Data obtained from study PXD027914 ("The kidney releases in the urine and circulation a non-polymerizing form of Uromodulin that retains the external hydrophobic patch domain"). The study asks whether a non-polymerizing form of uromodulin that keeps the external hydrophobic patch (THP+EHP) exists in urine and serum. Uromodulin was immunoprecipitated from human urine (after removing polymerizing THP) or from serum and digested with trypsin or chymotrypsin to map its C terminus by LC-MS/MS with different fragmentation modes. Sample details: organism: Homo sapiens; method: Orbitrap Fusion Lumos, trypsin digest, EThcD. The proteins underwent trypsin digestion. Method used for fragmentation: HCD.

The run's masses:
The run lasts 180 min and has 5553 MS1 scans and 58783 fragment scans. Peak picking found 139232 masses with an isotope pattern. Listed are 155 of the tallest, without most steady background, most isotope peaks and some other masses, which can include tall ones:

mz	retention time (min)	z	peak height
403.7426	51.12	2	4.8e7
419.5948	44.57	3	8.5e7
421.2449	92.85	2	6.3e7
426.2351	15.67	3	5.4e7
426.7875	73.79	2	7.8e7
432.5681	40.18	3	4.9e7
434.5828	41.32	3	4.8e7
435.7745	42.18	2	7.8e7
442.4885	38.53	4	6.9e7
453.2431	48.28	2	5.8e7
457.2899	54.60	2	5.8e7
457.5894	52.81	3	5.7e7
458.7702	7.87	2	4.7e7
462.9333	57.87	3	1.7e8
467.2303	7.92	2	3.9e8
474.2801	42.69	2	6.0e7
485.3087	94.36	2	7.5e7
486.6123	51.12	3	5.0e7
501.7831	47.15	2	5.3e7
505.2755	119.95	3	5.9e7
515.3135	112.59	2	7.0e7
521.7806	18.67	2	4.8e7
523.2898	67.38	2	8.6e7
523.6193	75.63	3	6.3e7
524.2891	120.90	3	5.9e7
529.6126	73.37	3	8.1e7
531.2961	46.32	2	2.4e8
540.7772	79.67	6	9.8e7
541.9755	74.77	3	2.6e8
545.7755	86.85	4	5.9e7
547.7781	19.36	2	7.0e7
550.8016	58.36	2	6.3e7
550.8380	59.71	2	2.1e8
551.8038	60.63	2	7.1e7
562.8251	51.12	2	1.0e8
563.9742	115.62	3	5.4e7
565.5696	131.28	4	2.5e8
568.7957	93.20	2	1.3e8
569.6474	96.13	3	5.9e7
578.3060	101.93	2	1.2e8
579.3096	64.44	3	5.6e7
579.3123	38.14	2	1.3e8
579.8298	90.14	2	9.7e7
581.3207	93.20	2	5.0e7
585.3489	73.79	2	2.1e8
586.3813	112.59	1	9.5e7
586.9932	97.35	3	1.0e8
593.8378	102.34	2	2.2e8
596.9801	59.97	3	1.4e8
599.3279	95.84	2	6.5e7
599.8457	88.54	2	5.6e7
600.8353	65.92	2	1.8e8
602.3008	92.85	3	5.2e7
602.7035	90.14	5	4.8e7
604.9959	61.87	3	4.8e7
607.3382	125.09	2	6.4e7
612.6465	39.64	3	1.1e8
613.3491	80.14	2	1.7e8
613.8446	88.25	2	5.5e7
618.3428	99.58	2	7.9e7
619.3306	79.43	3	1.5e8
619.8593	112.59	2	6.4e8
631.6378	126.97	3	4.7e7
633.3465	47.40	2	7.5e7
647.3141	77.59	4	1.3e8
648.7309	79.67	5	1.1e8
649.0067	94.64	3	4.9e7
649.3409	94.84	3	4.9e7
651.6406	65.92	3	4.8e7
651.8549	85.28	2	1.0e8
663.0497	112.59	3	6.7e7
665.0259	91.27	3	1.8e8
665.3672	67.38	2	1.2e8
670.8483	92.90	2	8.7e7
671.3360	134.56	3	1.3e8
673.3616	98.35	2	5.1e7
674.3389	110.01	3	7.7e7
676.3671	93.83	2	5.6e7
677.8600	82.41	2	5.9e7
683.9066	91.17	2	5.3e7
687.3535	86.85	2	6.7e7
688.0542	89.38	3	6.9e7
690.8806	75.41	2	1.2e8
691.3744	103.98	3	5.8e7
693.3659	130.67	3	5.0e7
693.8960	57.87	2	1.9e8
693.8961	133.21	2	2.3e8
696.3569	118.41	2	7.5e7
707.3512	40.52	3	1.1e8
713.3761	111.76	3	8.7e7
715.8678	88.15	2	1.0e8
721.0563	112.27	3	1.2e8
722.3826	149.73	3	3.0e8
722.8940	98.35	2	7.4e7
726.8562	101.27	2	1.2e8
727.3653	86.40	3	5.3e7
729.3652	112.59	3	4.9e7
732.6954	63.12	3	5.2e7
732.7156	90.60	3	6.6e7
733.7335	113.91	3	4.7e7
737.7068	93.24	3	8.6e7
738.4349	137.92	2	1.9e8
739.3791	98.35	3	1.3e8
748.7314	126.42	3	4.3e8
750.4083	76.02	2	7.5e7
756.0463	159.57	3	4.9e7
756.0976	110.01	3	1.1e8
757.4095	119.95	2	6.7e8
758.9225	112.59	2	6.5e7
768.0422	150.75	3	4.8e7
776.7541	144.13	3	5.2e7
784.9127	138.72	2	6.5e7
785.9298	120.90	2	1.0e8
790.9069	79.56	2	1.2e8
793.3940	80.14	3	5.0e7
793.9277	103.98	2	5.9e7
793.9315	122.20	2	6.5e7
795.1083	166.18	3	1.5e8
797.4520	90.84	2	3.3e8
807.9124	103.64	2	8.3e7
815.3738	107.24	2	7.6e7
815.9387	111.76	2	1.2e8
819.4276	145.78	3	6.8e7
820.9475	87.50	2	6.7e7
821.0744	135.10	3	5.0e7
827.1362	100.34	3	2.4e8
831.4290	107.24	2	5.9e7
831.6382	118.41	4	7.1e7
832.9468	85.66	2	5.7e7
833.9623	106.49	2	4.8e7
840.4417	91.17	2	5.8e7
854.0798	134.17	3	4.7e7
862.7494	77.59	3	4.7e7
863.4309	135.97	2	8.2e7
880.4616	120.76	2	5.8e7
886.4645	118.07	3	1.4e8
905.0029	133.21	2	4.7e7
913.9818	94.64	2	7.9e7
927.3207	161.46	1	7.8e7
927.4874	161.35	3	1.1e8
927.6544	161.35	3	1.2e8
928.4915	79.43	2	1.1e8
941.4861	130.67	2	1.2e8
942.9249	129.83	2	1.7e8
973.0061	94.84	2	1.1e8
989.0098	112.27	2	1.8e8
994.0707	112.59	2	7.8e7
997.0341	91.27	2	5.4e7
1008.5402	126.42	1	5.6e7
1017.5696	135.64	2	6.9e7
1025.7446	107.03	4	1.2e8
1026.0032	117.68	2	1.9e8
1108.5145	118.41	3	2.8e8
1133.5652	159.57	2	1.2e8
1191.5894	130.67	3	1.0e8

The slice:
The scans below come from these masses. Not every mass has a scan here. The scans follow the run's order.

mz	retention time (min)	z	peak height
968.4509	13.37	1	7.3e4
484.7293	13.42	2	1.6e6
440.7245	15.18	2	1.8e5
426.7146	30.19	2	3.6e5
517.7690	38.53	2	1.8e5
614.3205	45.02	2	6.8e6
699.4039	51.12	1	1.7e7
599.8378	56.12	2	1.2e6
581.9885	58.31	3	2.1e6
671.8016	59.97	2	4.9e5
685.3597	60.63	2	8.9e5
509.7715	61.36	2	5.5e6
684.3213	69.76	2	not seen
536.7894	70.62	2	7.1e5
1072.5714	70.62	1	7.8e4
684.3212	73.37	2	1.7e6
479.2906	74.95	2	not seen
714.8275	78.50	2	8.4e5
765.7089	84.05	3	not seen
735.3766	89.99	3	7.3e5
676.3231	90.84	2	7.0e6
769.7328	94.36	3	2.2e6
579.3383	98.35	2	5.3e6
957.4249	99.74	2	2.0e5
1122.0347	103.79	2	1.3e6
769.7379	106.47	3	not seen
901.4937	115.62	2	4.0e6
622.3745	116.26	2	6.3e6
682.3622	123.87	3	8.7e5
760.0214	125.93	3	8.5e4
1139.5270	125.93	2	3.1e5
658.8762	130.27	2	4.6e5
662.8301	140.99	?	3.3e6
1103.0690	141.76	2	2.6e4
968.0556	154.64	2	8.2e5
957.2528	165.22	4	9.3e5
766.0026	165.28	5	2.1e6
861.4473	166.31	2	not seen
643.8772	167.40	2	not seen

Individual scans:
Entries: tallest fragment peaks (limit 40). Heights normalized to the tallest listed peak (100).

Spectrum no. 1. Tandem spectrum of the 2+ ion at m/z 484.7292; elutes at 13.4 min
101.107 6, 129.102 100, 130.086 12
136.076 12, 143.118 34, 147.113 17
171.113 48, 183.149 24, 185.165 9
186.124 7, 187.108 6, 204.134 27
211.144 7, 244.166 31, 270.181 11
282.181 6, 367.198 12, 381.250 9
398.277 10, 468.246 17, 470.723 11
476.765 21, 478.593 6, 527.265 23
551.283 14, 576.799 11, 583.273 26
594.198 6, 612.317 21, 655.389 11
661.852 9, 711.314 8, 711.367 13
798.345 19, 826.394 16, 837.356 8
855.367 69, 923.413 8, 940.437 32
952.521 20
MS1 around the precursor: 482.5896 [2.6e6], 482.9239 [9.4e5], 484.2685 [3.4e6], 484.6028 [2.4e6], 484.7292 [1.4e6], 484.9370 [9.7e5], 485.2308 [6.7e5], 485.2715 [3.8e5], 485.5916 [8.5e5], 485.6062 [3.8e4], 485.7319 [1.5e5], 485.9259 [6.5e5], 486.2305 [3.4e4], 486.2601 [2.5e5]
Marked peaks:
- y1-H2O+, 129.102
- y8+, 855.367
- b2+, 171.113
- a2+, 143.118
- y2+, 244.166
- y7+, 798.345
- y1+, 147.113
- y5+, 551.283
- y1-NH3+, 130.086
- Y immonium, 136.076
- y6+, 711.314
- y8-H2O+, 837.356
- K immonium, 101.107
Peptide: IGSC[+57.0215]SGYPK, near certain, 99%

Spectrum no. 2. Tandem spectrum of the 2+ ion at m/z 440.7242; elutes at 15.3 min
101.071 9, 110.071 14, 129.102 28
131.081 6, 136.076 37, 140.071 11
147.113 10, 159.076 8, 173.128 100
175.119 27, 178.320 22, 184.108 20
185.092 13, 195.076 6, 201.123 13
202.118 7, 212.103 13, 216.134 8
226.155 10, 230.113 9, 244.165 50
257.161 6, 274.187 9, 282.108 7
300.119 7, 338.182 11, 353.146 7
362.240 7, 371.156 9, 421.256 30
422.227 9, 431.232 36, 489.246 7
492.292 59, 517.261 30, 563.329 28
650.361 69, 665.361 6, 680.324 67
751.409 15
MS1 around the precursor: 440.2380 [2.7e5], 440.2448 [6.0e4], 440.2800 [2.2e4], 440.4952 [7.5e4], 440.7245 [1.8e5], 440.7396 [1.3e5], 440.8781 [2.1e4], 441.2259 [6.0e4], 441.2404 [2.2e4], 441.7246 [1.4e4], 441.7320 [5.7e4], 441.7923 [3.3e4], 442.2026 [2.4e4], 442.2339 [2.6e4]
Marked peaks:
- a2+, 173.128
- y6+, 680.324
- y2+, 244.165
- Y immonium, 136.076
- y5+, 517.261
- y1-H2O+, 129.102
- b2+, 201.123
- y1+, 147.113
- y2-H2O+, 226.155
- internal GSEP, 371.156
Peptide: SLYGSEPK, very likely, 95%

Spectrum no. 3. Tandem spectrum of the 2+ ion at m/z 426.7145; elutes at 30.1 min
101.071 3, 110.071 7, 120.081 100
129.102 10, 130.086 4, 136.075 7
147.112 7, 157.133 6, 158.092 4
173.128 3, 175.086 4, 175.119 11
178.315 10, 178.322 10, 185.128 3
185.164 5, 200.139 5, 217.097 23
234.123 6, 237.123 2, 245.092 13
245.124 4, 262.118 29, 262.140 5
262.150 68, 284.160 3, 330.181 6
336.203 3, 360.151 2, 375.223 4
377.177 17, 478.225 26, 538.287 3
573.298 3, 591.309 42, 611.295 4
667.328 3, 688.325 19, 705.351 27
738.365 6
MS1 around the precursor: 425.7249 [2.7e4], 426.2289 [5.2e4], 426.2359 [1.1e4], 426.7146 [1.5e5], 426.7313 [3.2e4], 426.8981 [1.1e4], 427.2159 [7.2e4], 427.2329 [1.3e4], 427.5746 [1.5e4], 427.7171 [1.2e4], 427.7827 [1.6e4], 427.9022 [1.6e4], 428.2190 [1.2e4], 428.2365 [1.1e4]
Marked peaks:
- F immonium, 120.081
- y2+, 262.150
- y5+, 591.309
- b2+, 262.118
- y6+, 705.351
- y4+, 478.225
- y6-NH3+, 688.325
- y3+, 377.177
- b2-NH3+, 245.092
- y1+, 175.119
- a2+, 234.123
- y2-NH3+, 245.124
- y1-NH3+, 158.092
- y5-H2O+, 573.298
- y3-NH3+, 360.151
Peptide: FNLTDSR, near certain, 99%
Probable co-eluting peptide: LAEYLDK (2+), giving y1+ 147.112, b2+ 185.128, y2+ 262.140, y3+ 375.223, y4+ 538.287, y5+ 667.328, y6+ 738.365

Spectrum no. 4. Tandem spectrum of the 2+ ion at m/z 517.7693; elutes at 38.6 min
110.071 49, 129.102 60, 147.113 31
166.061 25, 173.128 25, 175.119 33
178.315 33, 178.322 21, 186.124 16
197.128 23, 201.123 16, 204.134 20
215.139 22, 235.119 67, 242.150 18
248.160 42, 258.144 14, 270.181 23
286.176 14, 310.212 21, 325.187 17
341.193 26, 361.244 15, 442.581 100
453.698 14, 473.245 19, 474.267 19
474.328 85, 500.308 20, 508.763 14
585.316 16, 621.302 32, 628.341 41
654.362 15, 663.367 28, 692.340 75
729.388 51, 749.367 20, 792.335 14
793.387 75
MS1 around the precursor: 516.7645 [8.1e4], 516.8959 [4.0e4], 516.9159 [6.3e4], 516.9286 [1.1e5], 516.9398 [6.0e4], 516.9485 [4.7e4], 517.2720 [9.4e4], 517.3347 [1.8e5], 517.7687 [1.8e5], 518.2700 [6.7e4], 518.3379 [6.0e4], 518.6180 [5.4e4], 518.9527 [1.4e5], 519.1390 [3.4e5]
Marked peaks:
- y7+, 793.387
- y6+, 692.340
- y7-CH4SO+, 729.388
- y6-CH4SO+, 628.341
- y1+, 175.119
- y5+, 621.302
- y9-H2O++, 473.245
- y4+, 474.267
- b3+, 242.150
- b4-H2O+, 325.187
- parent-H2O++, 508.763
- internal LTA, 286.176
Peptide: AGLTAM[+15.9949]DALR, near certain, 99%

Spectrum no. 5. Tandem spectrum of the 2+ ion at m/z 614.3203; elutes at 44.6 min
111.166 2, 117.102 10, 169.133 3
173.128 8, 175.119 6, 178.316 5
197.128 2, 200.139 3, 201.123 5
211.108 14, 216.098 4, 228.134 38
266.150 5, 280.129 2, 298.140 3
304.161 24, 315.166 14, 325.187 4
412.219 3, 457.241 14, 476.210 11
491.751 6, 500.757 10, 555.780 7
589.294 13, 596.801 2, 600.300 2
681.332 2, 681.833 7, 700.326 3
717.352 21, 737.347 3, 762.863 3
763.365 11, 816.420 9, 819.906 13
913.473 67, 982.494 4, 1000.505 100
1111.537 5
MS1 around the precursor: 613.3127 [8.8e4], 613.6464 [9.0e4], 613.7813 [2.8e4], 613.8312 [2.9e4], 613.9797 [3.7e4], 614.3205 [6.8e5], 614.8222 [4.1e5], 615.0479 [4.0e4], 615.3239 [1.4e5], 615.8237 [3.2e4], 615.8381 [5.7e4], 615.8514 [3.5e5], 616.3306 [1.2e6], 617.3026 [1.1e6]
Marked peaks:
- y9+, 1000.505
- y8+, 913.473
- b2+, 228.134
- y2+, 304.161
- y6+, 717.352
- b2-NH3+, 211.108
- b3+, 315.166
- y8++, 457.241
- y5+, 589.294
- y4+, 476.210
- y9++, 500.757
- y7+, 816.420
- y10-H2O++, 555.780
- y9-H2O++, 491.751
- y1+, 175.119
- y10-NH3+, 1111.537
- internal PVQ, 325.187
- y9-H2O+, 982.494
- internal QS, 216.098
- y6-NH3+, 700.326
- b3-NH3+, 298.140
- b4+, 412.219
- internal PV-CO, 169.133
- a2+, 200.139
- internal PV, 197.128
Peptide: VQSPVQLGDER, near certain, 99%

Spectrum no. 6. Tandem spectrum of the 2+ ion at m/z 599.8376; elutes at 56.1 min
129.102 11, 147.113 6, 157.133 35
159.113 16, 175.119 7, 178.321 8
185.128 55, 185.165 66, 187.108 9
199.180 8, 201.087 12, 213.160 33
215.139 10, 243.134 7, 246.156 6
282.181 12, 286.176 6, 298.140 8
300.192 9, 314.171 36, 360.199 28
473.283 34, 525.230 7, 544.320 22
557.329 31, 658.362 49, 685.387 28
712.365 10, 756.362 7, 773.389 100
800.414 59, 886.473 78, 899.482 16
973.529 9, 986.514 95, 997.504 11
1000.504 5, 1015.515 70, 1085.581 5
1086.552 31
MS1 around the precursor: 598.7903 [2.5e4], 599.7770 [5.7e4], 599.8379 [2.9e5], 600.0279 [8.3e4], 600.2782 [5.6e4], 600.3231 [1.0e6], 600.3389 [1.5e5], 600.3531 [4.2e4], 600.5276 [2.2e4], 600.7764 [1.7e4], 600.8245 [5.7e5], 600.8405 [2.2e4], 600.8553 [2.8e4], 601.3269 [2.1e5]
Marked peaks:
- y10+, 986.514
- a2+, 185.165
- y8+, 800.414
- b2+, 213.160
- y5+, 557.329
- y7+, 685.387
- y9+, 899.482
- b3-H2O+, 282.181
- y1-H2O+, 129.102
- b3+, 300.192
- internal APE, 298.140
- y1+, 147.113
- internal VSV, 286.176
- y11+, 1085.581
Peptide: LVSVDGAPEAIK, near certain, 99%
Probable co-eluting peptide: LAELDNAINAR (2+), giving y1+ 175.119, b2+ 185.128, y2+ 246.156, b3+ 314.171, y3+ 360.199, y4+ 473.283, y5+ 544.320, y6+ 658.362, y7+ 773.389, y8+ 886.473, y9+ 1015.515, y10+ 1086.552

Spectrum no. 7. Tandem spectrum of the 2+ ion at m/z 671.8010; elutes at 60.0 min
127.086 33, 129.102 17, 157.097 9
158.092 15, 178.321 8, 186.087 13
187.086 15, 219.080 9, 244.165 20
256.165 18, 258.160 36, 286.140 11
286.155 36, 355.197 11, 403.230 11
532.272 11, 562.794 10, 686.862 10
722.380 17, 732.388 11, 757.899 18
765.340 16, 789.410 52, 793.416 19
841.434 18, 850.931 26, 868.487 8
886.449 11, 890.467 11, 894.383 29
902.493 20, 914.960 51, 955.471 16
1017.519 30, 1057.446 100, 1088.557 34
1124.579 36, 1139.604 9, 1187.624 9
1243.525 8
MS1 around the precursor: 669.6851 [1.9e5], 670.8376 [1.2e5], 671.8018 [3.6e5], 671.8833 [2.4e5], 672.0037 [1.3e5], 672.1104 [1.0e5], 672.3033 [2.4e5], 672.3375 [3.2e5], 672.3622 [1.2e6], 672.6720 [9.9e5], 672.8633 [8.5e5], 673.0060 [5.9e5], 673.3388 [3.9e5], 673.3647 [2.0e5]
Marked peaks:
- y8+, 1057.446
- a2+, 258.160
- b2+, 286.155
- y7+, 894.383
- y2+, 244.165
- y1-H2O+, 129.102
- y6+, 765.340
- y3-H2O+, 355.197
- y9+, 1243.525
Peptide: VWYENYDEPK, near certain, 99%
Probable co-eluting peptide: GVVADLGTVEGAQK (2+), giving b2+ 157.097, b3+ 256.165, y4+ 403.230, y5+ 532.272, y7+ 732.388, y8+ 789.410, y9+ 902.493, y10+ 1017.519, y11+ 1088.557, y12+ 1187.624

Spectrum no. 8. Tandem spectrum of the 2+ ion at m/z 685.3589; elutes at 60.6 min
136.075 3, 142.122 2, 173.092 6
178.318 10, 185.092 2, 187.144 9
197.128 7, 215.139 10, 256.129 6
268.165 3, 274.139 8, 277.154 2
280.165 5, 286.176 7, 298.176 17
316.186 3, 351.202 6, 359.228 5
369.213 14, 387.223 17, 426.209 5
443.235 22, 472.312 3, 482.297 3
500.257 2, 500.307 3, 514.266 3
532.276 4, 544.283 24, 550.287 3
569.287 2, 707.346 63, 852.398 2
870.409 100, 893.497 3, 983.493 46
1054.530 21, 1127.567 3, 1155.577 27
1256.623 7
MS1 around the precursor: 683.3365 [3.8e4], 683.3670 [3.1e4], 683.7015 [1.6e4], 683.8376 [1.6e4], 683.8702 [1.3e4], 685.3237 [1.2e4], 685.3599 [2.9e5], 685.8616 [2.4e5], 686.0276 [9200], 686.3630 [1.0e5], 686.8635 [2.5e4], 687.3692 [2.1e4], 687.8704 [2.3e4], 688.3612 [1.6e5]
Marked peaks:
- y7+, 870.409
- y6+, 707.346
- y8+, 983.493
- y10+, 1155.577
- y5+, 544.283
- y4+, 443.235
- y9+, 1054.530
- b4+, 387.223
- b3-H2O+, 298.176
- b4-H2O+, 369.213
- b2+, 215.139
- a2+, 187.144
- internal TTA, 274.139
- b2-H2O+, 197.128
- internal TAL, 286.176
- y11+, 1256.623
- internal TTA-H2O, 256.129
- internal TA, 173.092
- y4-NH3+, 426.209
- a4+, 359.228
- internal TAL-H2O, 268.165
- b5-H2O+, 482.297
- a5+, 472.312
- b5+, 500.307
- b3+, 316.186
- Y immonium, 136.075
- y7-H2O+, 852.398
- y10-H2O++, 569.287
- internal LY, 277.154
Peptide: ITTALYYTPNGR, very likely, 90%; LTTALYYTPNGR, long shot, 10%
These differ only by I and L, which have the same mass.

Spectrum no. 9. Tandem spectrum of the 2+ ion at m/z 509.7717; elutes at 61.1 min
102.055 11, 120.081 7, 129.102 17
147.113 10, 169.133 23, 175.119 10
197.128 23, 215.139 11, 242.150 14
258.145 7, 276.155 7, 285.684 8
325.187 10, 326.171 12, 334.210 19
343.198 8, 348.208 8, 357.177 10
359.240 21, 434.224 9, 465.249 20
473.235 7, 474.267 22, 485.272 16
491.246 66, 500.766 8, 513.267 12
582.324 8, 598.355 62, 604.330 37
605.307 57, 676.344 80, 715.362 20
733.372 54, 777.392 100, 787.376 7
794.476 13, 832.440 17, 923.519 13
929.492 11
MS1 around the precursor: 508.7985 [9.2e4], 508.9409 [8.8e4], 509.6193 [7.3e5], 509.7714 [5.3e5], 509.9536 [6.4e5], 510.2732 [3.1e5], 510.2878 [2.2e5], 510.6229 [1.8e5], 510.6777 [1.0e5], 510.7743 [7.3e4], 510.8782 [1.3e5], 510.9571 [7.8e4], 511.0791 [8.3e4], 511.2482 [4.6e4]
Relative to scan 4, the neutral mass is about 16.00 Da lighter. Recurring here: scan 4's b3+, y1+ and y4+. Shifted by that mass: that scan's y5+ to 605.307, y6+ to 676.344, y7+ to 777.392.
Marked peaks:
- y7+, 777.392
- y6+, 676.344
- y5+, 605.307
- internal LT-H2O, 197.128
- y4+, 474.267
- y3+, 359.240
- y9-H2O++, 465.249
- b3+, 242.150
- internal LT, 215.139
- y9-H2O+, 929.492
- y1+, 175.119
- b4-H2O+, 325.187
- b4+, 343.198
- parent-H2O++, 500.766
Peptide: AGLTAMDALR, near certain, 99%

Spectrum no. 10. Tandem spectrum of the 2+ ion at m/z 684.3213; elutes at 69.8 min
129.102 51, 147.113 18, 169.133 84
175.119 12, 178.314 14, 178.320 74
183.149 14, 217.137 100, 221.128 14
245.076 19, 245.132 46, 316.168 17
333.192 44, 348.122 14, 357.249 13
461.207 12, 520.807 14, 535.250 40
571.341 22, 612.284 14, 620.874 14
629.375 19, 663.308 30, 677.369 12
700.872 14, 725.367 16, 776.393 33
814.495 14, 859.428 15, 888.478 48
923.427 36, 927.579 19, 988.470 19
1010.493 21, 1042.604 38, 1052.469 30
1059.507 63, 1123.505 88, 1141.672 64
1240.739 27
Marked peaks:
- a2+, 217.137
- y9+, 1123.505
- y9-CH4SO+, 1059.507
- y1-H2O+, 129.102
- b2+, 245.132
- y2+, 333.192
- y4+, 535.250
- y7+, 923.427
- y6+, 776.393
- y5+, 663.308
- y8+, 1052.469
- y8-CH4SO+, 988.470
- y1+, 147.113
- b3+, 316.168
- y7-CH4SO+, 859.428
- internal AEM[+15.9949], 348.122
- internal AEM[+15.9949]L, 461.207
Peptide: LMAEM[+15.9949]LQSDWK, near certain, 99%

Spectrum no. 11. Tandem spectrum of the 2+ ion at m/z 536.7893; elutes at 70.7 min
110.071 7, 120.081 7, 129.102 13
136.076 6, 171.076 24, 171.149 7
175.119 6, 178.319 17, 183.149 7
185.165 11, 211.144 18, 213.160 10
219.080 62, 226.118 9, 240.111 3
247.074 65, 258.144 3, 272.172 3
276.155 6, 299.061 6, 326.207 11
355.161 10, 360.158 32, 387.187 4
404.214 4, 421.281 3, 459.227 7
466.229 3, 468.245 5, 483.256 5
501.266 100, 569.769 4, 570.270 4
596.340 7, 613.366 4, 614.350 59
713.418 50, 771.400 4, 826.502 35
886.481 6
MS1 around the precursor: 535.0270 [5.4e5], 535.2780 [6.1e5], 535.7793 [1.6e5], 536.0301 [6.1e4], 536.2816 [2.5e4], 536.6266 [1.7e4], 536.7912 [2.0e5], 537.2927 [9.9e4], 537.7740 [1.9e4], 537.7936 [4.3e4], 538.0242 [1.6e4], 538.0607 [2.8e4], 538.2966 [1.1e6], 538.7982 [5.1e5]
Marked peaks:
- y4+, 501.266
- b2+, 247.074
- a2+, 219.080
- y5+, 614.350
- y6+, 713.418
- y7+, 826.502
- b3+, 360.158
- internal LP, 211.144
- y1-H2O+, 129.102
- internal LV-CO, 185.165
- internal PQE, 355.161
- internal LV, 213.160
- internal PQ, 226.118
- internal LP-CO, 183.149
- b4+, 459.227
- y5-H2O+, 596.340
- y2+, 276.155
- internal LPQE, 468.245
- y4-H2O+, 483.256
- y3-NH3+, 387.187
- y3+, 404.214
- y2-H2O+, 258.144
Peptide: DMLVLPQEK, near certain, 99%

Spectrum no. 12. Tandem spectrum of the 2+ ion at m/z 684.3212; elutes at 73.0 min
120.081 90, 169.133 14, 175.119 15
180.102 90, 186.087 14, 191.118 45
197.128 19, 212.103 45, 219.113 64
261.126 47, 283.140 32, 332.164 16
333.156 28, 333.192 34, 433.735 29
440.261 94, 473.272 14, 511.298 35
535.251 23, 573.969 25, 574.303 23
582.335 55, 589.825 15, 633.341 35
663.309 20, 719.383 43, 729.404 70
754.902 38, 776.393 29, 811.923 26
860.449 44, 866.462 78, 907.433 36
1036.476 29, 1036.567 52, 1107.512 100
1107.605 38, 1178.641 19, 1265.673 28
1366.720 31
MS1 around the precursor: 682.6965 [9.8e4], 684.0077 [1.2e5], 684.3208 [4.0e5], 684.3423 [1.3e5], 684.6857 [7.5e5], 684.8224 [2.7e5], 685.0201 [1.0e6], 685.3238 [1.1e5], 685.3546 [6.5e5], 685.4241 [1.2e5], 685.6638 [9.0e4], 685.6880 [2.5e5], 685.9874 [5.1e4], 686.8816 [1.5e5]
Same precursor as scan 10, but 3 min later. A modification may sit on another residue here, which would move the fragments between the two sites. Recurring here: that scan's y2+, y4+, y5+ and y6+.
Marked peaks:
- y9+, 1107.512
- b2+, 261.126
- y7+, 907.433
- y2+, 333.192
- y6+, 776.393
- y8+, 1036.476
- y4+, 535.251
- y5+, 663.309
- b2-CH4SO+, 197.128
- b3+, 332.164
Peptide: LM[+15.9949]AEMLQSDWK, near certain, 99%

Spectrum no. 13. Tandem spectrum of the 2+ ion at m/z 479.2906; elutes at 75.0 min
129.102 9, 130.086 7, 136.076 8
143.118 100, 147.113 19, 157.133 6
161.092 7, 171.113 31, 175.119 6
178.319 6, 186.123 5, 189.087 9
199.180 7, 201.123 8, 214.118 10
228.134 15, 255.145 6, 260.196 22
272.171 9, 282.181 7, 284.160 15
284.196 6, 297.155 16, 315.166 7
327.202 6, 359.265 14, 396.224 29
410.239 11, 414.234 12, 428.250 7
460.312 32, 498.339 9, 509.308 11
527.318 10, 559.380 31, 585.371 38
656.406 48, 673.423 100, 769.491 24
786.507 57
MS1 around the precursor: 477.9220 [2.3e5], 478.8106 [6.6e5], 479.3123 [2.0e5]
Marked peaks:
- y6+, 656.406
- y5+, 585.371
- y7+, 769.491
- b3-H2O+, 284.160
- b2+, 189.087
- y2+, 272.171
- y4+, 498.339
- a2+, 161.092
- y2-NH3+, 255.145
- y1+, 175.119
Peptide: STLASLIPR, near certain, 99%

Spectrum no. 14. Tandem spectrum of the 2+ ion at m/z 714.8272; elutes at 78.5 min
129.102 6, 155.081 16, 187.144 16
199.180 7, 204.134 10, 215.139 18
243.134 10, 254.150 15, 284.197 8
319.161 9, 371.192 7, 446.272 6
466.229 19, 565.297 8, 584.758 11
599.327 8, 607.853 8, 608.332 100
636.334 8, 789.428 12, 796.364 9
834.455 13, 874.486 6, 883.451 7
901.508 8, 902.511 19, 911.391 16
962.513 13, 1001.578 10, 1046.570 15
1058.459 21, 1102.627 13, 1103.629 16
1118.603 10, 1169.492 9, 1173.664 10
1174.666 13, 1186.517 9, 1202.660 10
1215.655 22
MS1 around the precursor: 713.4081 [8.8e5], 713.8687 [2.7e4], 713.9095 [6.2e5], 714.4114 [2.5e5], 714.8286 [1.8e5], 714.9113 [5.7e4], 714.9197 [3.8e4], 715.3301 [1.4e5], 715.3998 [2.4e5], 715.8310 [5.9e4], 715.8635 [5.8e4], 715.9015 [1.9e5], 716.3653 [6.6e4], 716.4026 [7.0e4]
Marked peaks:
- y9+, 1058.459
- y4+, 466.229
- a2+, 215.139
- y8+, 911.391
- y10-H2O++, 584.758
- y2+, 204.134
- b2+, 243.134
- y7+, 796.364
- y10-NH3+, 1169.492
- y3+, 319.161
- y10+, 1186.517
- y6+, 636.334
- y5+, 565.297
- b3+, 371.192
- y1-H2O+, 129.102
Peptide: IEQFDC[+57.0215]AVFDGK, near certain, 99%

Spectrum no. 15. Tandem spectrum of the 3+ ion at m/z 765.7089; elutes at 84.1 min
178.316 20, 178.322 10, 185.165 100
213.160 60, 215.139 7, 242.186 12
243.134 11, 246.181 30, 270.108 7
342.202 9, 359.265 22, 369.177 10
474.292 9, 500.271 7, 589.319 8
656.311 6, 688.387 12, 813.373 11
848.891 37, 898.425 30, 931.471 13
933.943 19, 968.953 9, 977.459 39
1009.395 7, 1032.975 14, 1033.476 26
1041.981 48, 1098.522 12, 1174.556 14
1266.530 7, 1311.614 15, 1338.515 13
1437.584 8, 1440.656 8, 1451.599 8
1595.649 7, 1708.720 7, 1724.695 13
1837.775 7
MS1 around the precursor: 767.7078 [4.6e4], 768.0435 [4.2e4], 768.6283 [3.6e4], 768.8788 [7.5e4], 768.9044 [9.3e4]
Marked peaks:
- a2+, 185.165
- b2+, 213.160
- y20++, 1041.981
- y19++, 977.459
- y16++, 848.891
- y17++, 898.425
- y2+, 246.181
- y20-NH3++, 1033.476
- y3+, 359.265
- y18++, 933.943
- y12+, 1311.614
- y20-H2O++, 1032.975
- y11+, 1174.556
- y9+, 931.471
- y6+, 688.387
- internal LK, 242.186
- y21++, 1098.522
- y15++, 813.373
- internal LE, 243.134
- b3+, 342.202
- y4+, 474.292
- y19-NH3++, 968.953
- y5+, 589.319
- y13+, 1440.656
- internal LE-CO, 215.139
- b5+, 500.271
- y12++, 656.311
Peptide: VLESAVANAEHNEGADVDDLKV, near certain, 99%

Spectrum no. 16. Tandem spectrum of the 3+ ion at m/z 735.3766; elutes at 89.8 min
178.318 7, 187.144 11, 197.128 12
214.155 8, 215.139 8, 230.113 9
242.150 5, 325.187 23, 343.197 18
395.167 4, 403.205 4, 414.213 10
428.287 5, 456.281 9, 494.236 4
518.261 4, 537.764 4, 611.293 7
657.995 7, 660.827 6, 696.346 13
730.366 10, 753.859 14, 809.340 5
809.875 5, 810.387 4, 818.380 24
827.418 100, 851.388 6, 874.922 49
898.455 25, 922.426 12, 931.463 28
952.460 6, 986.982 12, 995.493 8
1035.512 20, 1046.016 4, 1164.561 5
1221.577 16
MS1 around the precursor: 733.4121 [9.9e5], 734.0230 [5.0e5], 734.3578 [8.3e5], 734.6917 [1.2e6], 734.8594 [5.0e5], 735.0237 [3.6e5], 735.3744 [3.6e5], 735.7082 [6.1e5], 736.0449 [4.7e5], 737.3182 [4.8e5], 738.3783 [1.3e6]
Marked peaks:
- y7+, 827.418
- y16++, 874.922
- y17++, 931.463
- y8+, 898.455
- y15++, 818.380
- b3-H2O+, 325.187
- y9+, 1035.512
- b3+, 343.197
- y11+, 1221.577
- y14++, 753.859
- y13++, 696.346
- y18-NH3++, 986.982
- b2-H2O+, 197.128
- a2+, 187.144
- y6+, 730.366
- y7++, 414.213
- internal TQ, 230.113
- b4+, 456.281
- b2+, 215.139
- y18++, 995.493
- internal QI-CO, 214.155
- y11++, 611.293
- y12++, 660.827
- y10+, 1164.561
- a4+, 428.287
- internal QI, 242.150
- y9++, 518.261
- internal GEHA, 395.167
- y19++, 1046.016
- y3+, 403.205
- y7-NH3+, 810.387
Peptide: LTQILEDAVGEHAPPMVNNR, near certain, 99%

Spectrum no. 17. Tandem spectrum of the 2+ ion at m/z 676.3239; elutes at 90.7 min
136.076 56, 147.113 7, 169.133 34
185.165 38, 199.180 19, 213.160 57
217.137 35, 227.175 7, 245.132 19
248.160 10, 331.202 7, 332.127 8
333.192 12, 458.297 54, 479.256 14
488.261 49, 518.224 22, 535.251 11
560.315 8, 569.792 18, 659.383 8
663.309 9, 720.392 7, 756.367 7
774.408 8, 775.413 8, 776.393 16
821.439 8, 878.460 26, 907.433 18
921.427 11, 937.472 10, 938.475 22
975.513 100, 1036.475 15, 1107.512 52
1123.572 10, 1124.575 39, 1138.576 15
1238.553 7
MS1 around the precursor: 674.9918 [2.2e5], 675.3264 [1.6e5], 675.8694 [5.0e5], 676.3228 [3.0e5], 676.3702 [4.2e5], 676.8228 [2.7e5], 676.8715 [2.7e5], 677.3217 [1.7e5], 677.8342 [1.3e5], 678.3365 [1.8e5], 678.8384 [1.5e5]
Compared with scan 12, this peptide measures about 15.99 Da lighter. Recurring here: scan 12's y2+, y4+, y5+, y6+, y7+, y8+ and y9+. Moved by the same mass: scan 12's b2+ to 245.132.
Marked peaks:
- y9+, 1107.512
- a2+, 217.137
- y4-NH3+, 518.224
- b2+, 245.132
- y7+, 907.433
- y6+, 776.393
- y8+, 1036.475
- y2+, 333.192
- y4+, 535.251
- y5+, 663.309
- internal MAE, 332.127
- y10+, 1238.553
- y1+, 147.113
Peptide: LMAEMLQSDWK, near certain, 99%

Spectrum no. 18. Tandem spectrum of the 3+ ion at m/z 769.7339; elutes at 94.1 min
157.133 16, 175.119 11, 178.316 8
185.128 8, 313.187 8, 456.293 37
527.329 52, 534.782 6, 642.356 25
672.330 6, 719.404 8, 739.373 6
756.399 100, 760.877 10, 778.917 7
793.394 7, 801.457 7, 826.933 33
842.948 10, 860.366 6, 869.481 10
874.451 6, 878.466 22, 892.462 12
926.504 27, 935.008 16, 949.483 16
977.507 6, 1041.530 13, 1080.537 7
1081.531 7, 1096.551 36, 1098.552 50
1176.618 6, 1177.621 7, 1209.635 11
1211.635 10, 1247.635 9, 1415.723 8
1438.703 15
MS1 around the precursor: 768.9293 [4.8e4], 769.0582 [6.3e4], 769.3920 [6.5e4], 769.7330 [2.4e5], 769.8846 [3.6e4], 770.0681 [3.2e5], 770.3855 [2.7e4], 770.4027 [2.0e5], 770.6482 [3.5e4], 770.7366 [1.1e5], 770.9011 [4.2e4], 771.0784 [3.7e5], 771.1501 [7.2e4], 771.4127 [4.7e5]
Marked peaks:
- y7+, 756.399
- y5+, 527.329
- y11+, 1098.552
- y4+, 456.293
- b11+, 1096.551
- y9+, 926.504
- y6+, 642.356
- b10+, 949.483
- a2+, 157.133
- b15+, 1438.703
- y10+, 1041.530
- b9+, 892.462
- b12+, 1209.635
- y1+, 175.119
- y8+, 869.481
- y12+, 1211.635
- b2+, 185.128
- b3+, 313.187
- y14+, 1415.723
- y11-NH3+, 1081.531
- y11-H2O+, 1080.537
- b8+, 793.394
- y7-NH3+, 739.373
- b9-H2O+, 874.451
Peptide: ALQANGHTVGFLGDGINDAPALR, near certain, 99%

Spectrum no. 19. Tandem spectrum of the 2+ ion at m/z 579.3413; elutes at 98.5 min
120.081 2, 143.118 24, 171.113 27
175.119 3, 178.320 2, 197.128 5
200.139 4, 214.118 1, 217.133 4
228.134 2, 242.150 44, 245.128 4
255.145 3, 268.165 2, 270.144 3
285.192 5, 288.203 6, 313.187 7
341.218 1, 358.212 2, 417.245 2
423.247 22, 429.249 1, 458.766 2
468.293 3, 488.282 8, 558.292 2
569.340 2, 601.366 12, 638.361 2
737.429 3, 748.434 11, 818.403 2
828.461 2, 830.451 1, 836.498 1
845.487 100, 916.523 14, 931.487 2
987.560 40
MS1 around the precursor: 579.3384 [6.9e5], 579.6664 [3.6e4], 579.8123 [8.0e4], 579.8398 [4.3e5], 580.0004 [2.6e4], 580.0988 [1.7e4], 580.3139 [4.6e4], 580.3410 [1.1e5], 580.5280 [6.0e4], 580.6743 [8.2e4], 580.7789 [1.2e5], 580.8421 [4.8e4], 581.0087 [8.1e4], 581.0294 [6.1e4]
Marked peaks:
- y7+, 845.487
- b3+, 242.150
- y9+, 987.560
- b2+, 171.113
- a2+, 143.118
- y7++, 423.247
- y8+, 916.523
- y5+, 601.366
- y6+, 748.434
- y4+, 488.282
- b4+, 313.187
- y2+, 288.203
- a4+, 285.192
- internal PF, 245.128
- internal PF-CO, 217.133
- y1+, 175.119
- y7-NH3+, 828.461
- y8++, 458.766
- internal PFL, 358.212
- internal PFLAE, 558.292
- F immonium, 120.081
- y3+, 417.245
- internal APFL, 429.249
Peptide: AVAAPFLAELR, very likely, 90%

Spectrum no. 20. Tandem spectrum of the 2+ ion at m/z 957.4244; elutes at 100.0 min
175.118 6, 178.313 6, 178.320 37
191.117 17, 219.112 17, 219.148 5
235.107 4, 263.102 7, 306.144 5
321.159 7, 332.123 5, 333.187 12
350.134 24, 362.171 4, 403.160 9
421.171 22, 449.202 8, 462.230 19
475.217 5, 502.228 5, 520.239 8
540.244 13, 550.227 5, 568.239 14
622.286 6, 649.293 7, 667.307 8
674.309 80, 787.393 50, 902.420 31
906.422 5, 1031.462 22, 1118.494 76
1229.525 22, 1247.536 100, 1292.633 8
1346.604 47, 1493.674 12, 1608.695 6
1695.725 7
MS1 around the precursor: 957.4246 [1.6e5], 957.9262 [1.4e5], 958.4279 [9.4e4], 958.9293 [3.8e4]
Marked peaks:
- y11+, 1247.536
- y6+, 674.309
- y10+, 1118.494
- y7+, 787.393
- y12+, 1346.604
- y8+, 902.420
- internal FSD, 350.134
- y11-H2O+, 1229.525
- b4+, 421.171
- y9+, 1031.462
- y4+, 462.230
- b2+, 219.112
- a2+, 191.117
- b5+, 568.239
- a5+, 540.244
- y13+, 1493.674
- y3+, 333.187
- b4-H2O+, 403.160
- b6+, 667.307
- internal SDFV, 449.202
- internal DF, 263.102
- b6-H2O+, 649.293
- y15+, 1695.725
- y1+, 175.118
- y14+, 1608.695
- internal FSD-H2O, 332.123
- b3+, 306.144
- b5-H2O+, 550.227
- internal FS, 235.107
- internal DFV, 362.171
Peptide: AFSDFVESEDLPDESAR, near certain, 98%

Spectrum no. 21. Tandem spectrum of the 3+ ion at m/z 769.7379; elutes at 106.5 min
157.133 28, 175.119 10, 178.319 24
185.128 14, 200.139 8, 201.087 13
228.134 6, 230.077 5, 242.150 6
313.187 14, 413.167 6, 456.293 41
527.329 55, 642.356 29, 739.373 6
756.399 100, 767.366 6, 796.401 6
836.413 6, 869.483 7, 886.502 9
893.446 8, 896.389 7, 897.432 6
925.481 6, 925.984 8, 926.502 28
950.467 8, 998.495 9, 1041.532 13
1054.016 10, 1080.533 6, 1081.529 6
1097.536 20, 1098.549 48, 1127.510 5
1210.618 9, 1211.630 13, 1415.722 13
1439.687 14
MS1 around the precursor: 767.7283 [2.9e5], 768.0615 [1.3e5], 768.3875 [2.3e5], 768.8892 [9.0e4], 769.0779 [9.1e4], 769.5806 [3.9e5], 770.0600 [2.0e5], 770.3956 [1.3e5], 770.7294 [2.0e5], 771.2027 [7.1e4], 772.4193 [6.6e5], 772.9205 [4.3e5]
The same precursor as scan 18, but 12 min later. The peaks in common include scan 18's y6+, y7+, y8+, y9+, y10+, y11+, y12+ and y14+.
Marked peaks:
- y7+, 756.399
- y5+, 527.329
- y11+, 1098.549
- y4+, 456.293
- y6+, 642.356
- y9+, 926.502
- a2+, 157.133
- b3+, 313.187
- b2+, 185.128
- y12+, 1211.630
- y10+, 1041.532
- y14+, 1415.722
- y1+, 175.119
- internal IN-CO, 200.139
- y8+, 869.483
- y7-NH3+, 739.373
- y11-NH3+, 1081.529
- internal IN, 228.134
- y11-H2O+, 1080.533
- internal LQ, 242.150
- internal ND, 230.077
Peptide: ALQANGHTVGFLGDGINDAPALR, very likely, 90%

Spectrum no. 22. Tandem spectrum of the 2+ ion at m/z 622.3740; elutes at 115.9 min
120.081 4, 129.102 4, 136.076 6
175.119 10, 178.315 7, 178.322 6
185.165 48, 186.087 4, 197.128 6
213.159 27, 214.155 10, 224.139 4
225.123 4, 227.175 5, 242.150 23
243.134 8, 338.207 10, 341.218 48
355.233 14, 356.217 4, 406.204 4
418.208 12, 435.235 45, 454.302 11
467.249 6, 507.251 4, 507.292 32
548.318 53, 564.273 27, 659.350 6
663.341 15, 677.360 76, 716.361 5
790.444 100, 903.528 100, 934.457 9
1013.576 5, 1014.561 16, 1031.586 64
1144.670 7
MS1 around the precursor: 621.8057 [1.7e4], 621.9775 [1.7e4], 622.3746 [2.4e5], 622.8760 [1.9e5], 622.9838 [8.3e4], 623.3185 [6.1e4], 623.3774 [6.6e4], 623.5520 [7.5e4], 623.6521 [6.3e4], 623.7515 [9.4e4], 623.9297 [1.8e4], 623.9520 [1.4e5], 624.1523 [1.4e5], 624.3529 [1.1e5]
Marked peaks:
- y7+, 903.528
- y6+, 790.444
- y5+, 677.360
- y8+, 1031.586
- y4+, 548.318
- b3+, 341.218
- a2+, 185.165
- y3+, 435.235
- y8-H2O++, 507.292
- b2+, 213.159
- internal LQ, 242.150
- y8-NH3+, 1014.561
- internal LQL, 355.233
- y3-NH3+, 418.208
- b4+, 454.302
- y1+, 175.119
- internal LLE-H2O, 338.207
- internal LQ-CO, 214.155
- internal LE, 243.134
- y9+, 1144.670
- y5-H2O+, 659.350
- Y immonium, 136.076
- y8-H2O+, 1013.576
- internal LL, 227.175
- internal LLE, 356.217
- internal LE-H2O, 225.123
Peptide: VLQLLELPYR, near certain, 99%

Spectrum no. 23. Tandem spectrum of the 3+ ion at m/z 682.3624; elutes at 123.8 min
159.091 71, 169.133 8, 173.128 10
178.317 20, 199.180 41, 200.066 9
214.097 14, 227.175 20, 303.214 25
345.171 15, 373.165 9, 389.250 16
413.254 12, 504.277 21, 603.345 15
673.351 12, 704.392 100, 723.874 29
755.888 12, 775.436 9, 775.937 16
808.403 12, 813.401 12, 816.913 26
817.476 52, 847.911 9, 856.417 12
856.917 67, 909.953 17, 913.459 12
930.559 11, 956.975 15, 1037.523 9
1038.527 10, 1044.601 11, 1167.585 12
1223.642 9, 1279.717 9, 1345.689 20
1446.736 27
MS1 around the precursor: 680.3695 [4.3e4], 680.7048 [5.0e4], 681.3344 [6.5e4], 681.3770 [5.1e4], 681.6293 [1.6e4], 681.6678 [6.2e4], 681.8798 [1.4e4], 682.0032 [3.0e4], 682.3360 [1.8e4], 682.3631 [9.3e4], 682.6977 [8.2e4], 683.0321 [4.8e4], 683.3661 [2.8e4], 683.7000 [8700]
Marked peaks:
- y7+, 704.392
- W immonium, 159.091
- y8+, 817.476
- a2+, 199.180
- y14++, 723.874
- y14+, 1446.736
- y15++, 816.913
- y5+, 504.277
- y13+, 1345.689
- b2+, 227.175
- y16++, 909.953
- y4+, 389.250
- y6+, 603.345
- internal WW-CO, 345.171
- b3+, 413.254
- y15-NH3++, 808.403
- y13++, 673.351
- y9+, 930.559
- y10+, 1044.601
- internal WW, 373.165
Peptide: LLWWTGDENLITVDGGKK, near certain, 99%

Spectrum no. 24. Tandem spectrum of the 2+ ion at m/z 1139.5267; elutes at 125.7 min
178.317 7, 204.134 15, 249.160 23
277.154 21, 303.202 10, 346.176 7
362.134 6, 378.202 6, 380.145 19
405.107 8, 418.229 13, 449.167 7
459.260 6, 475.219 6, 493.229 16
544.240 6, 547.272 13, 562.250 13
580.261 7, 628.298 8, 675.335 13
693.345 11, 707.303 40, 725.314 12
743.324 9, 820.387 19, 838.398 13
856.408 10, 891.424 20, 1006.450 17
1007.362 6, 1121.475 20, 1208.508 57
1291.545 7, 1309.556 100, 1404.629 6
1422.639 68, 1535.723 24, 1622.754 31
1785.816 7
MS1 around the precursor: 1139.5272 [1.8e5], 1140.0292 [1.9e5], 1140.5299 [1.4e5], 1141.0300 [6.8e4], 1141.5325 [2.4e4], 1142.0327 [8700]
Marked peaks:
- y12+, 1309.556
- y13+, 1422.639
- y11+, 1208.508
- y6+, 707.303
- y15+, 1622.754
- y14+, 1535.723
- a2+, 249.160
- b2+, 277.154
- y10+, 1121.475
- y8+, 891.424
- internal YTD, 380.145
- y7+, 820.387
- y9+, 1006.450
- b4+, 493.229
- y2+, 204.134
- y5+, 547.272
- y4+, 418.229
- b7-H2O+, 838.398
- b6-H2O+, 725.314
- b7+, 856.408
- y3+, 303.202
- b6+, 743.324
- internal C[+57.0215]ED, 405.107
- y12-H2O+, 1291.545
- y16+, 1785.816
- y13-H2O+, 1404.629
- internal YTD-H2O, 362.134
- b3+, 378.202
- b4-H2O+, 475.219
Peptide: LYTDYSLLTSDDALC[+57.0215]EDVGK, near certain, 99%

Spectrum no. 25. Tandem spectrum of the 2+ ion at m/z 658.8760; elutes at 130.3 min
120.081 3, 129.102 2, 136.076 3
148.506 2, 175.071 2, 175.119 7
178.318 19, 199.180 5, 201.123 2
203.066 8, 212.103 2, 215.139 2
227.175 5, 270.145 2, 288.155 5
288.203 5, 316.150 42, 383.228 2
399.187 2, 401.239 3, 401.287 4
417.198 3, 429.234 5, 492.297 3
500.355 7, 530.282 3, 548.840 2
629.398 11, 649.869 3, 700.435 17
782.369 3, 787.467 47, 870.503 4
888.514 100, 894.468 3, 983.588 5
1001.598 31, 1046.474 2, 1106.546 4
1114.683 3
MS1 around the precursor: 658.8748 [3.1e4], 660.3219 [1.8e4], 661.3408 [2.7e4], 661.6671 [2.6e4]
Marked peaks:
- y8+, 888.514
- y7+, 787.467
- b3+, 316.150
- y9+, 1001.598
- y6+, 700.435
- y5+, 629.398
- b2+, 203.066
- y4+, 500.355
- y1+, 175.119
- y9-H2O+, 983.588
- internal LL-CO, 199.180
- y2+, 288.203
- internal LL, 227.175
- a3+, 288.155
- b4+, 429.234
- y8-H2O+, 870.503
- y3+, 401.287
- parent-H2O++, 649.869
- y10+, 1114.683
- b5+, 530.282
- y9-H2O++, 492.297
- a4+, 401.239
- internal LT, 215.139
- a2+, 175.071
- y10-H2O++, 548.840
Peptide: SDLLTSAEVLLR, near certain, 99%

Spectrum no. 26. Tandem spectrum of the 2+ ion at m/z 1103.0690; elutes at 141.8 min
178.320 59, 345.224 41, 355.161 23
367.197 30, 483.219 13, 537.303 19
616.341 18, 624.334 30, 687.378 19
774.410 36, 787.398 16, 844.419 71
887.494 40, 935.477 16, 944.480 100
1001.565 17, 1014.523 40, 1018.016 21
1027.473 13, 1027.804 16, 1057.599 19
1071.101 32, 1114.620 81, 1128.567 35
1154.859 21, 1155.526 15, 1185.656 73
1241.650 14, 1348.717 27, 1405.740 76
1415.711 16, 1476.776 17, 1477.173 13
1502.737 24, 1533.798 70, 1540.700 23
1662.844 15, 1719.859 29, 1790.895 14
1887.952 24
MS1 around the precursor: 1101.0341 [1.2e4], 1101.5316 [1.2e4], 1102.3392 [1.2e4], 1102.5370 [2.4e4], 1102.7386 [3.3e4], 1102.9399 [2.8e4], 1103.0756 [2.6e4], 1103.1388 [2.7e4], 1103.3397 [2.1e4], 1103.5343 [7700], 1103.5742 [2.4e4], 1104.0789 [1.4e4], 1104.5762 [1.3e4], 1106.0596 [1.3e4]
Marked peaks:
- y21++, 944.480
- y12+, 1114.620
- y15+, 1405.740
- y13+, 1185.656
- y17+, 1533.798
- y3+, 345.224
- y9+, 887.494
- y8+, 774.410
- y19+, 1719.859
- y14+, 1348.717
- y21+, 1887.952
- internal PAGE, 355.161
- y22++, 1018.016
- y11+, 1057.599
- y7+, 687.378
- y6+, 616.341
- y16+, 1476.776
- y21-H2O++, 935.477
- y18+, 1662.844
- y20+, 1790.895
- internal PAGEGA, 483.219
Peptide: GLFPAGEGAGYAGGILSAGVDGIR, near certain, 99%

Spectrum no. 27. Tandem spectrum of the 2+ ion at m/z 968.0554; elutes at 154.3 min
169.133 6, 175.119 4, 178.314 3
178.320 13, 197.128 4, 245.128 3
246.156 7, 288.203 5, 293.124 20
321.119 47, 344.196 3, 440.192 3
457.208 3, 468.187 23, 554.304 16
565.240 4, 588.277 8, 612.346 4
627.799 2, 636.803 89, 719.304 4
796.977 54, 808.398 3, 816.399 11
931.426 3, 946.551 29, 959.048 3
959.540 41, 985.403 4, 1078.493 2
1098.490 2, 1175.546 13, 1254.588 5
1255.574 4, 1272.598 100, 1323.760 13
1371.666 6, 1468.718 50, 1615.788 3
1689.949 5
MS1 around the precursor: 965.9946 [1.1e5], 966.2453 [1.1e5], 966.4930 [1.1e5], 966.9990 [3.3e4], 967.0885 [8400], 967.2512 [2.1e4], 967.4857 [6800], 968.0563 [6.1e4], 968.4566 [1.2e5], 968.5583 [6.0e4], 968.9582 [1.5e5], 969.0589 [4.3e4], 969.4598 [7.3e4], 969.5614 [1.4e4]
Marked peaks: nothing assigned
Peptide: unidentified

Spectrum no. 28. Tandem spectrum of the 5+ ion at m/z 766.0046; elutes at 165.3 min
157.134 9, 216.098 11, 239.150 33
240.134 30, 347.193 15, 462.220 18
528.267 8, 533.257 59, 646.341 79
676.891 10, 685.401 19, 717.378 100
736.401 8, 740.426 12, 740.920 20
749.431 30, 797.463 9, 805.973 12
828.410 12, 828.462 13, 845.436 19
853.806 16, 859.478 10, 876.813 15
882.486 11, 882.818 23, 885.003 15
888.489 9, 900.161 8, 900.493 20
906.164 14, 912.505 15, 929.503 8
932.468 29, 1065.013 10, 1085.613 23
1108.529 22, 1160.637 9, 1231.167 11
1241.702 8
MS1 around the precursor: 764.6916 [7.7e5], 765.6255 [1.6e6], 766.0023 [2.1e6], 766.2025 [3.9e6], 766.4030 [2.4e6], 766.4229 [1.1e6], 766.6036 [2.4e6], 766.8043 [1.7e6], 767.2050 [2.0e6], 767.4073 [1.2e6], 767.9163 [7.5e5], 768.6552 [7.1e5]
Marked peaks:
- y7+, 717.378
- y6+, 646.341
- y5+, 533.257
- b2-H2O+, 239.150
- b13++, 749.431
- b2-NH3+, 240.134
- y9+, 932.468
- y21++, 1108.529
- b13-NH3++, 740.920
- y8+, 845.436
- b12++, 685.401
- y4+, 462.220
- y3+, 347.193
- b17-H2O++, 912.505
- b14++, 805.973
- y8-NH3+, 828.410
- b13-H2O++, 740.426
- internal NT, 216.098
- y20++, 1065.013
- b12-NH3++, 676.891
- b23+++, 859.478
- b14-NH3++, 797.463
- b24+++, 888.489
Peptide: QKPVNTPLHLLQQLSGSLLEHLESAC[+57.0215]SQALADAEK, very likely, 90%

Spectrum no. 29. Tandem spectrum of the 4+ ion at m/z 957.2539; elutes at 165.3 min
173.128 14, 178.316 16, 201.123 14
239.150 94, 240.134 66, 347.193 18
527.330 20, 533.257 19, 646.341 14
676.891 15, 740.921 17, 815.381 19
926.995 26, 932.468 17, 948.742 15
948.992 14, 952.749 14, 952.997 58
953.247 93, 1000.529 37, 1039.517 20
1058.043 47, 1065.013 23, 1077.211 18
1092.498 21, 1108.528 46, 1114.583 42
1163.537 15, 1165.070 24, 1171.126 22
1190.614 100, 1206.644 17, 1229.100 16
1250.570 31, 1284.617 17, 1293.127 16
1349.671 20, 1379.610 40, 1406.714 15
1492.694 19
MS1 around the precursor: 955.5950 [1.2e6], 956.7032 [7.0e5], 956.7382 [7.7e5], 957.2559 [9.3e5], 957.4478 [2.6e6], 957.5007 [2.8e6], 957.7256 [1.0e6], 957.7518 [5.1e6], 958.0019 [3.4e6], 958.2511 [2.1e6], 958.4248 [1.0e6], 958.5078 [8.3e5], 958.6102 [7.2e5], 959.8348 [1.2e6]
The same neutral mass as scan 28, at another charge and at about the same time. Recurring here: scan 28's y3+, y5+, y6+, y9+, y20++ and y21++.
Marked peaks:
- y33+++, 1190.614
- b2-H2O+, 239.150
- parent-NH3++++ isotope, 953.247
- b2-NH3+, 240.134
- parent-NH3++++, 952.997
- y21++, 1108.528
- y13+, 1379.610
- y12+, 1250.570
- y22++, 1165.070
- y20++, 1065.013
- y10+, 1092.498
- y25++, 1349.671
- y5+, 533.257
- y15++, 815.381
- y14+, 1492.694
- y3+, 347.193
- b13-NH3++, 740.921
- y24-NH3++, 1284.617
- y9+, 932.468
- y23++, 1229.100
- y24++, 1293.127
- b12-NH3++, 676.891
- y11+, 1163.537
- parent-H2O++++, 952.749
- internal LS, 201.123
- internal LS-CO, 173.128
- y6+, 646.341
Peptide: QKPVNTPLHLLQQLSGSLLEHLESAC[+57.0215]SQALADAEK, near certain, 99%

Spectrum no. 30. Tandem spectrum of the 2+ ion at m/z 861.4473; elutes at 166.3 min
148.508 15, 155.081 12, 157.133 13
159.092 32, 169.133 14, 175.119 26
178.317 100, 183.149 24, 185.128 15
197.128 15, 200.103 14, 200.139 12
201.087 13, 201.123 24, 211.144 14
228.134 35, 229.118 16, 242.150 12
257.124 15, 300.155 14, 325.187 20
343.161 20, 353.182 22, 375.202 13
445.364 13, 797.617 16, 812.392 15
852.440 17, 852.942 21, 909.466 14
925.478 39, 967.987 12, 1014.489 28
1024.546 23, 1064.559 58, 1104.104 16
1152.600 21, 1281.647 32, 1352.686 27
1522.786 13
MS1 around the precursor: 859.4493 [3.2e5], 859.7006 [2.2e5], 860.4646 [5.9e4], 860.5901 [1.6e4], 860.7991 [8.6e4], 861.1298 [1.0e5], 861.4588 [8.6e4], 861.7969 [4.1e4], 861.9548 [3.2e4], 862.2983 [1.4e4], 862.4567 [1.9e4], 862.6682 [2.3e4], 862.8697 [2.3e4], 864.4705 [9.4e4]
Marked peaks:
- y7+, 925.478
- y10+, 1281.647
- y11+, 1352.686
- y1+, 175.119
- y8+, 1024.546
- b4-NH3+, 353.182
- parent-H2O++ isotope, 852.942
- y9+, 1152.600
- parent-H2O++, 852.440
- y6+, 812.392
- b3+, 257.124
- b2+, 200.103
- y13+, 1522.786
- internal AGL, 242.150
Peptide: QAGLAEQVLEFVFDR, near certain, 99%

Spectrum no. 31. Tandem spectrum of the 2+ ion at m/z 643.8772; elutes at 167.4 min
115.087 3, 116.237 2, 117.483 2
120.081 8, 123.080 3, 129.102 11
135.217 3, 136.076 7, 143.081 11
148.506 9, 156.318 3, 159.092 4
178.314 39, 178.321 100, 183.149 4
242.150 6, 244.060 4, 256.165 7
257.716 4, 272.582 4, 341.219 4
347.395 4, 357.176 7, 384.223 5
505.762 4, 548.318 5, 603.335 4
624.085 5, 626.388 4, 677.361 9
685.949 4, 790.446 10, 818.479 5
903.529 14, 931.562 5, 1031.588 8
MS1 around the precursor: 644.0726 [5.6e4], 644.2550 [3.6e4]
Relative to scan 22, this peptide measures about 43.01 Da heavier. Shared peaks include that scan's y4+, y5+, y6+, y7+ and y8+. Moved by the same mass: that scan's b2+ to 256.165, b3+ to 384.223.
Marked peaks:
- y7+, 903.529
- b1+, 143.081
- y6+, 790.446
- y5+, 677.361
- y8+, 1031.588
- Y immonium, 136.076
- b2+, 256.165
- b3+, 384.223
- b8-H2O+, 931.562
- y4+, 548.318
- a1+, 115.087
Peptide: [+43.0058]-VLQLLELPYR, very likely, 90%

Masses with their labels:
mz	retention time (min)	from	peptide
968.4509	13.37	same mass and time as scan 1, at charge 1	IGSC[+57.0215]SGYPK
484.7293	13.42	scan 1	IGSC[+57.0215]SGYPK
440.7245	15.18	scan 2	SLYGSEPK
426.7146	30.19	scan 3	FNLTDSR
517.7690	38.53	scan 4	AGLTAM[+15.9949]DALR
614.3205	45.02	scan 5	VQSPVQLGDER
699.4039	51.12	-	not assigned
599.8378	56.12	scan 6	LVSVDGAPEAIK
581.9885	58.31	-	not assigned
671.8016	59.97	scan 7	VWYENYDEPK
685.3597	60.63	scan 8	ITTALYYTPNGR
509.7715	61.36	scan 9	AGLTAMDALR
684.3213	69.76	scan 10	LMAEM[+15.9949]LQSDWK
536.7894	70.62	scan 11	DMLVLPQEK
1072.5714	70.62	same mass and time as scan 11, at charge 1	DMLVLPQEK
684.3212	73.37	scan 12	LM[+15.9949]AEMLQSDWK
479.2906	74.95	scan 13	STLASLIPR
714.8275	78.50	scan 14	IEQFDC[+57.0215]AVFDGK
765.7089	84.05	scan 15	VLESAVANAEHNEGADVDDLKV
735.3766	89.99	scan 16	LTQILEDAVGEHAPPMVNNR
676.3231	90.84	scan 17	LMAEMLQSDWK
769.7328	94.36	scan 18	ALQANGHTVGFLGDGINDAPALR
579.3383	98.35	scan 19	AVAAPFLAELR
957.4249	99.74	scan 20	AFSDFVESEDLPDESAR
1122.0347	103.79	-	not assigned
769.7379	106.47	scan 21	ALQANGHTVGFLGDGINDAPALR
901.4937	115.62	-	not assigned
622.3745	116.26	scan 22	VLQLLELPYR
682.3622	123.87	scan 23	LLWWTGDENLITVDGGKK
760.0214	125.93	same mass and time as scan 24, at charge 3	LYTDYSLLTSDDALC[+57.0215]EDVGK
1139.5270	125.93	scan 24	LYTDYSLLTSDDALC[+57.0215]EDVGK
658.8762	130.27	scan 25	SDLLTSAEVLLR
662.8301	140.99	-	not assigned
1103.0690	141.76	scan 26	GLFPAGEGAGYAGGILSAGVDGIR
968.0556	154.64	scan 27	not assigned
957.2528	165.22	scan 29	QKPVNTPLHLLQQLSGSLLEHLESAC[+57.0215]SQALADAEK
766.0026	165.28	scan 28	QKPVNTPLHLLQQLSGSLLEHLESAC[+57.0215]SQALADAEK
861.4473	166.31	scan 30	QAGLAEQVLEFVFDR
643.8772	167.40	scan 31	[+43.0058]-VLQLLELPYR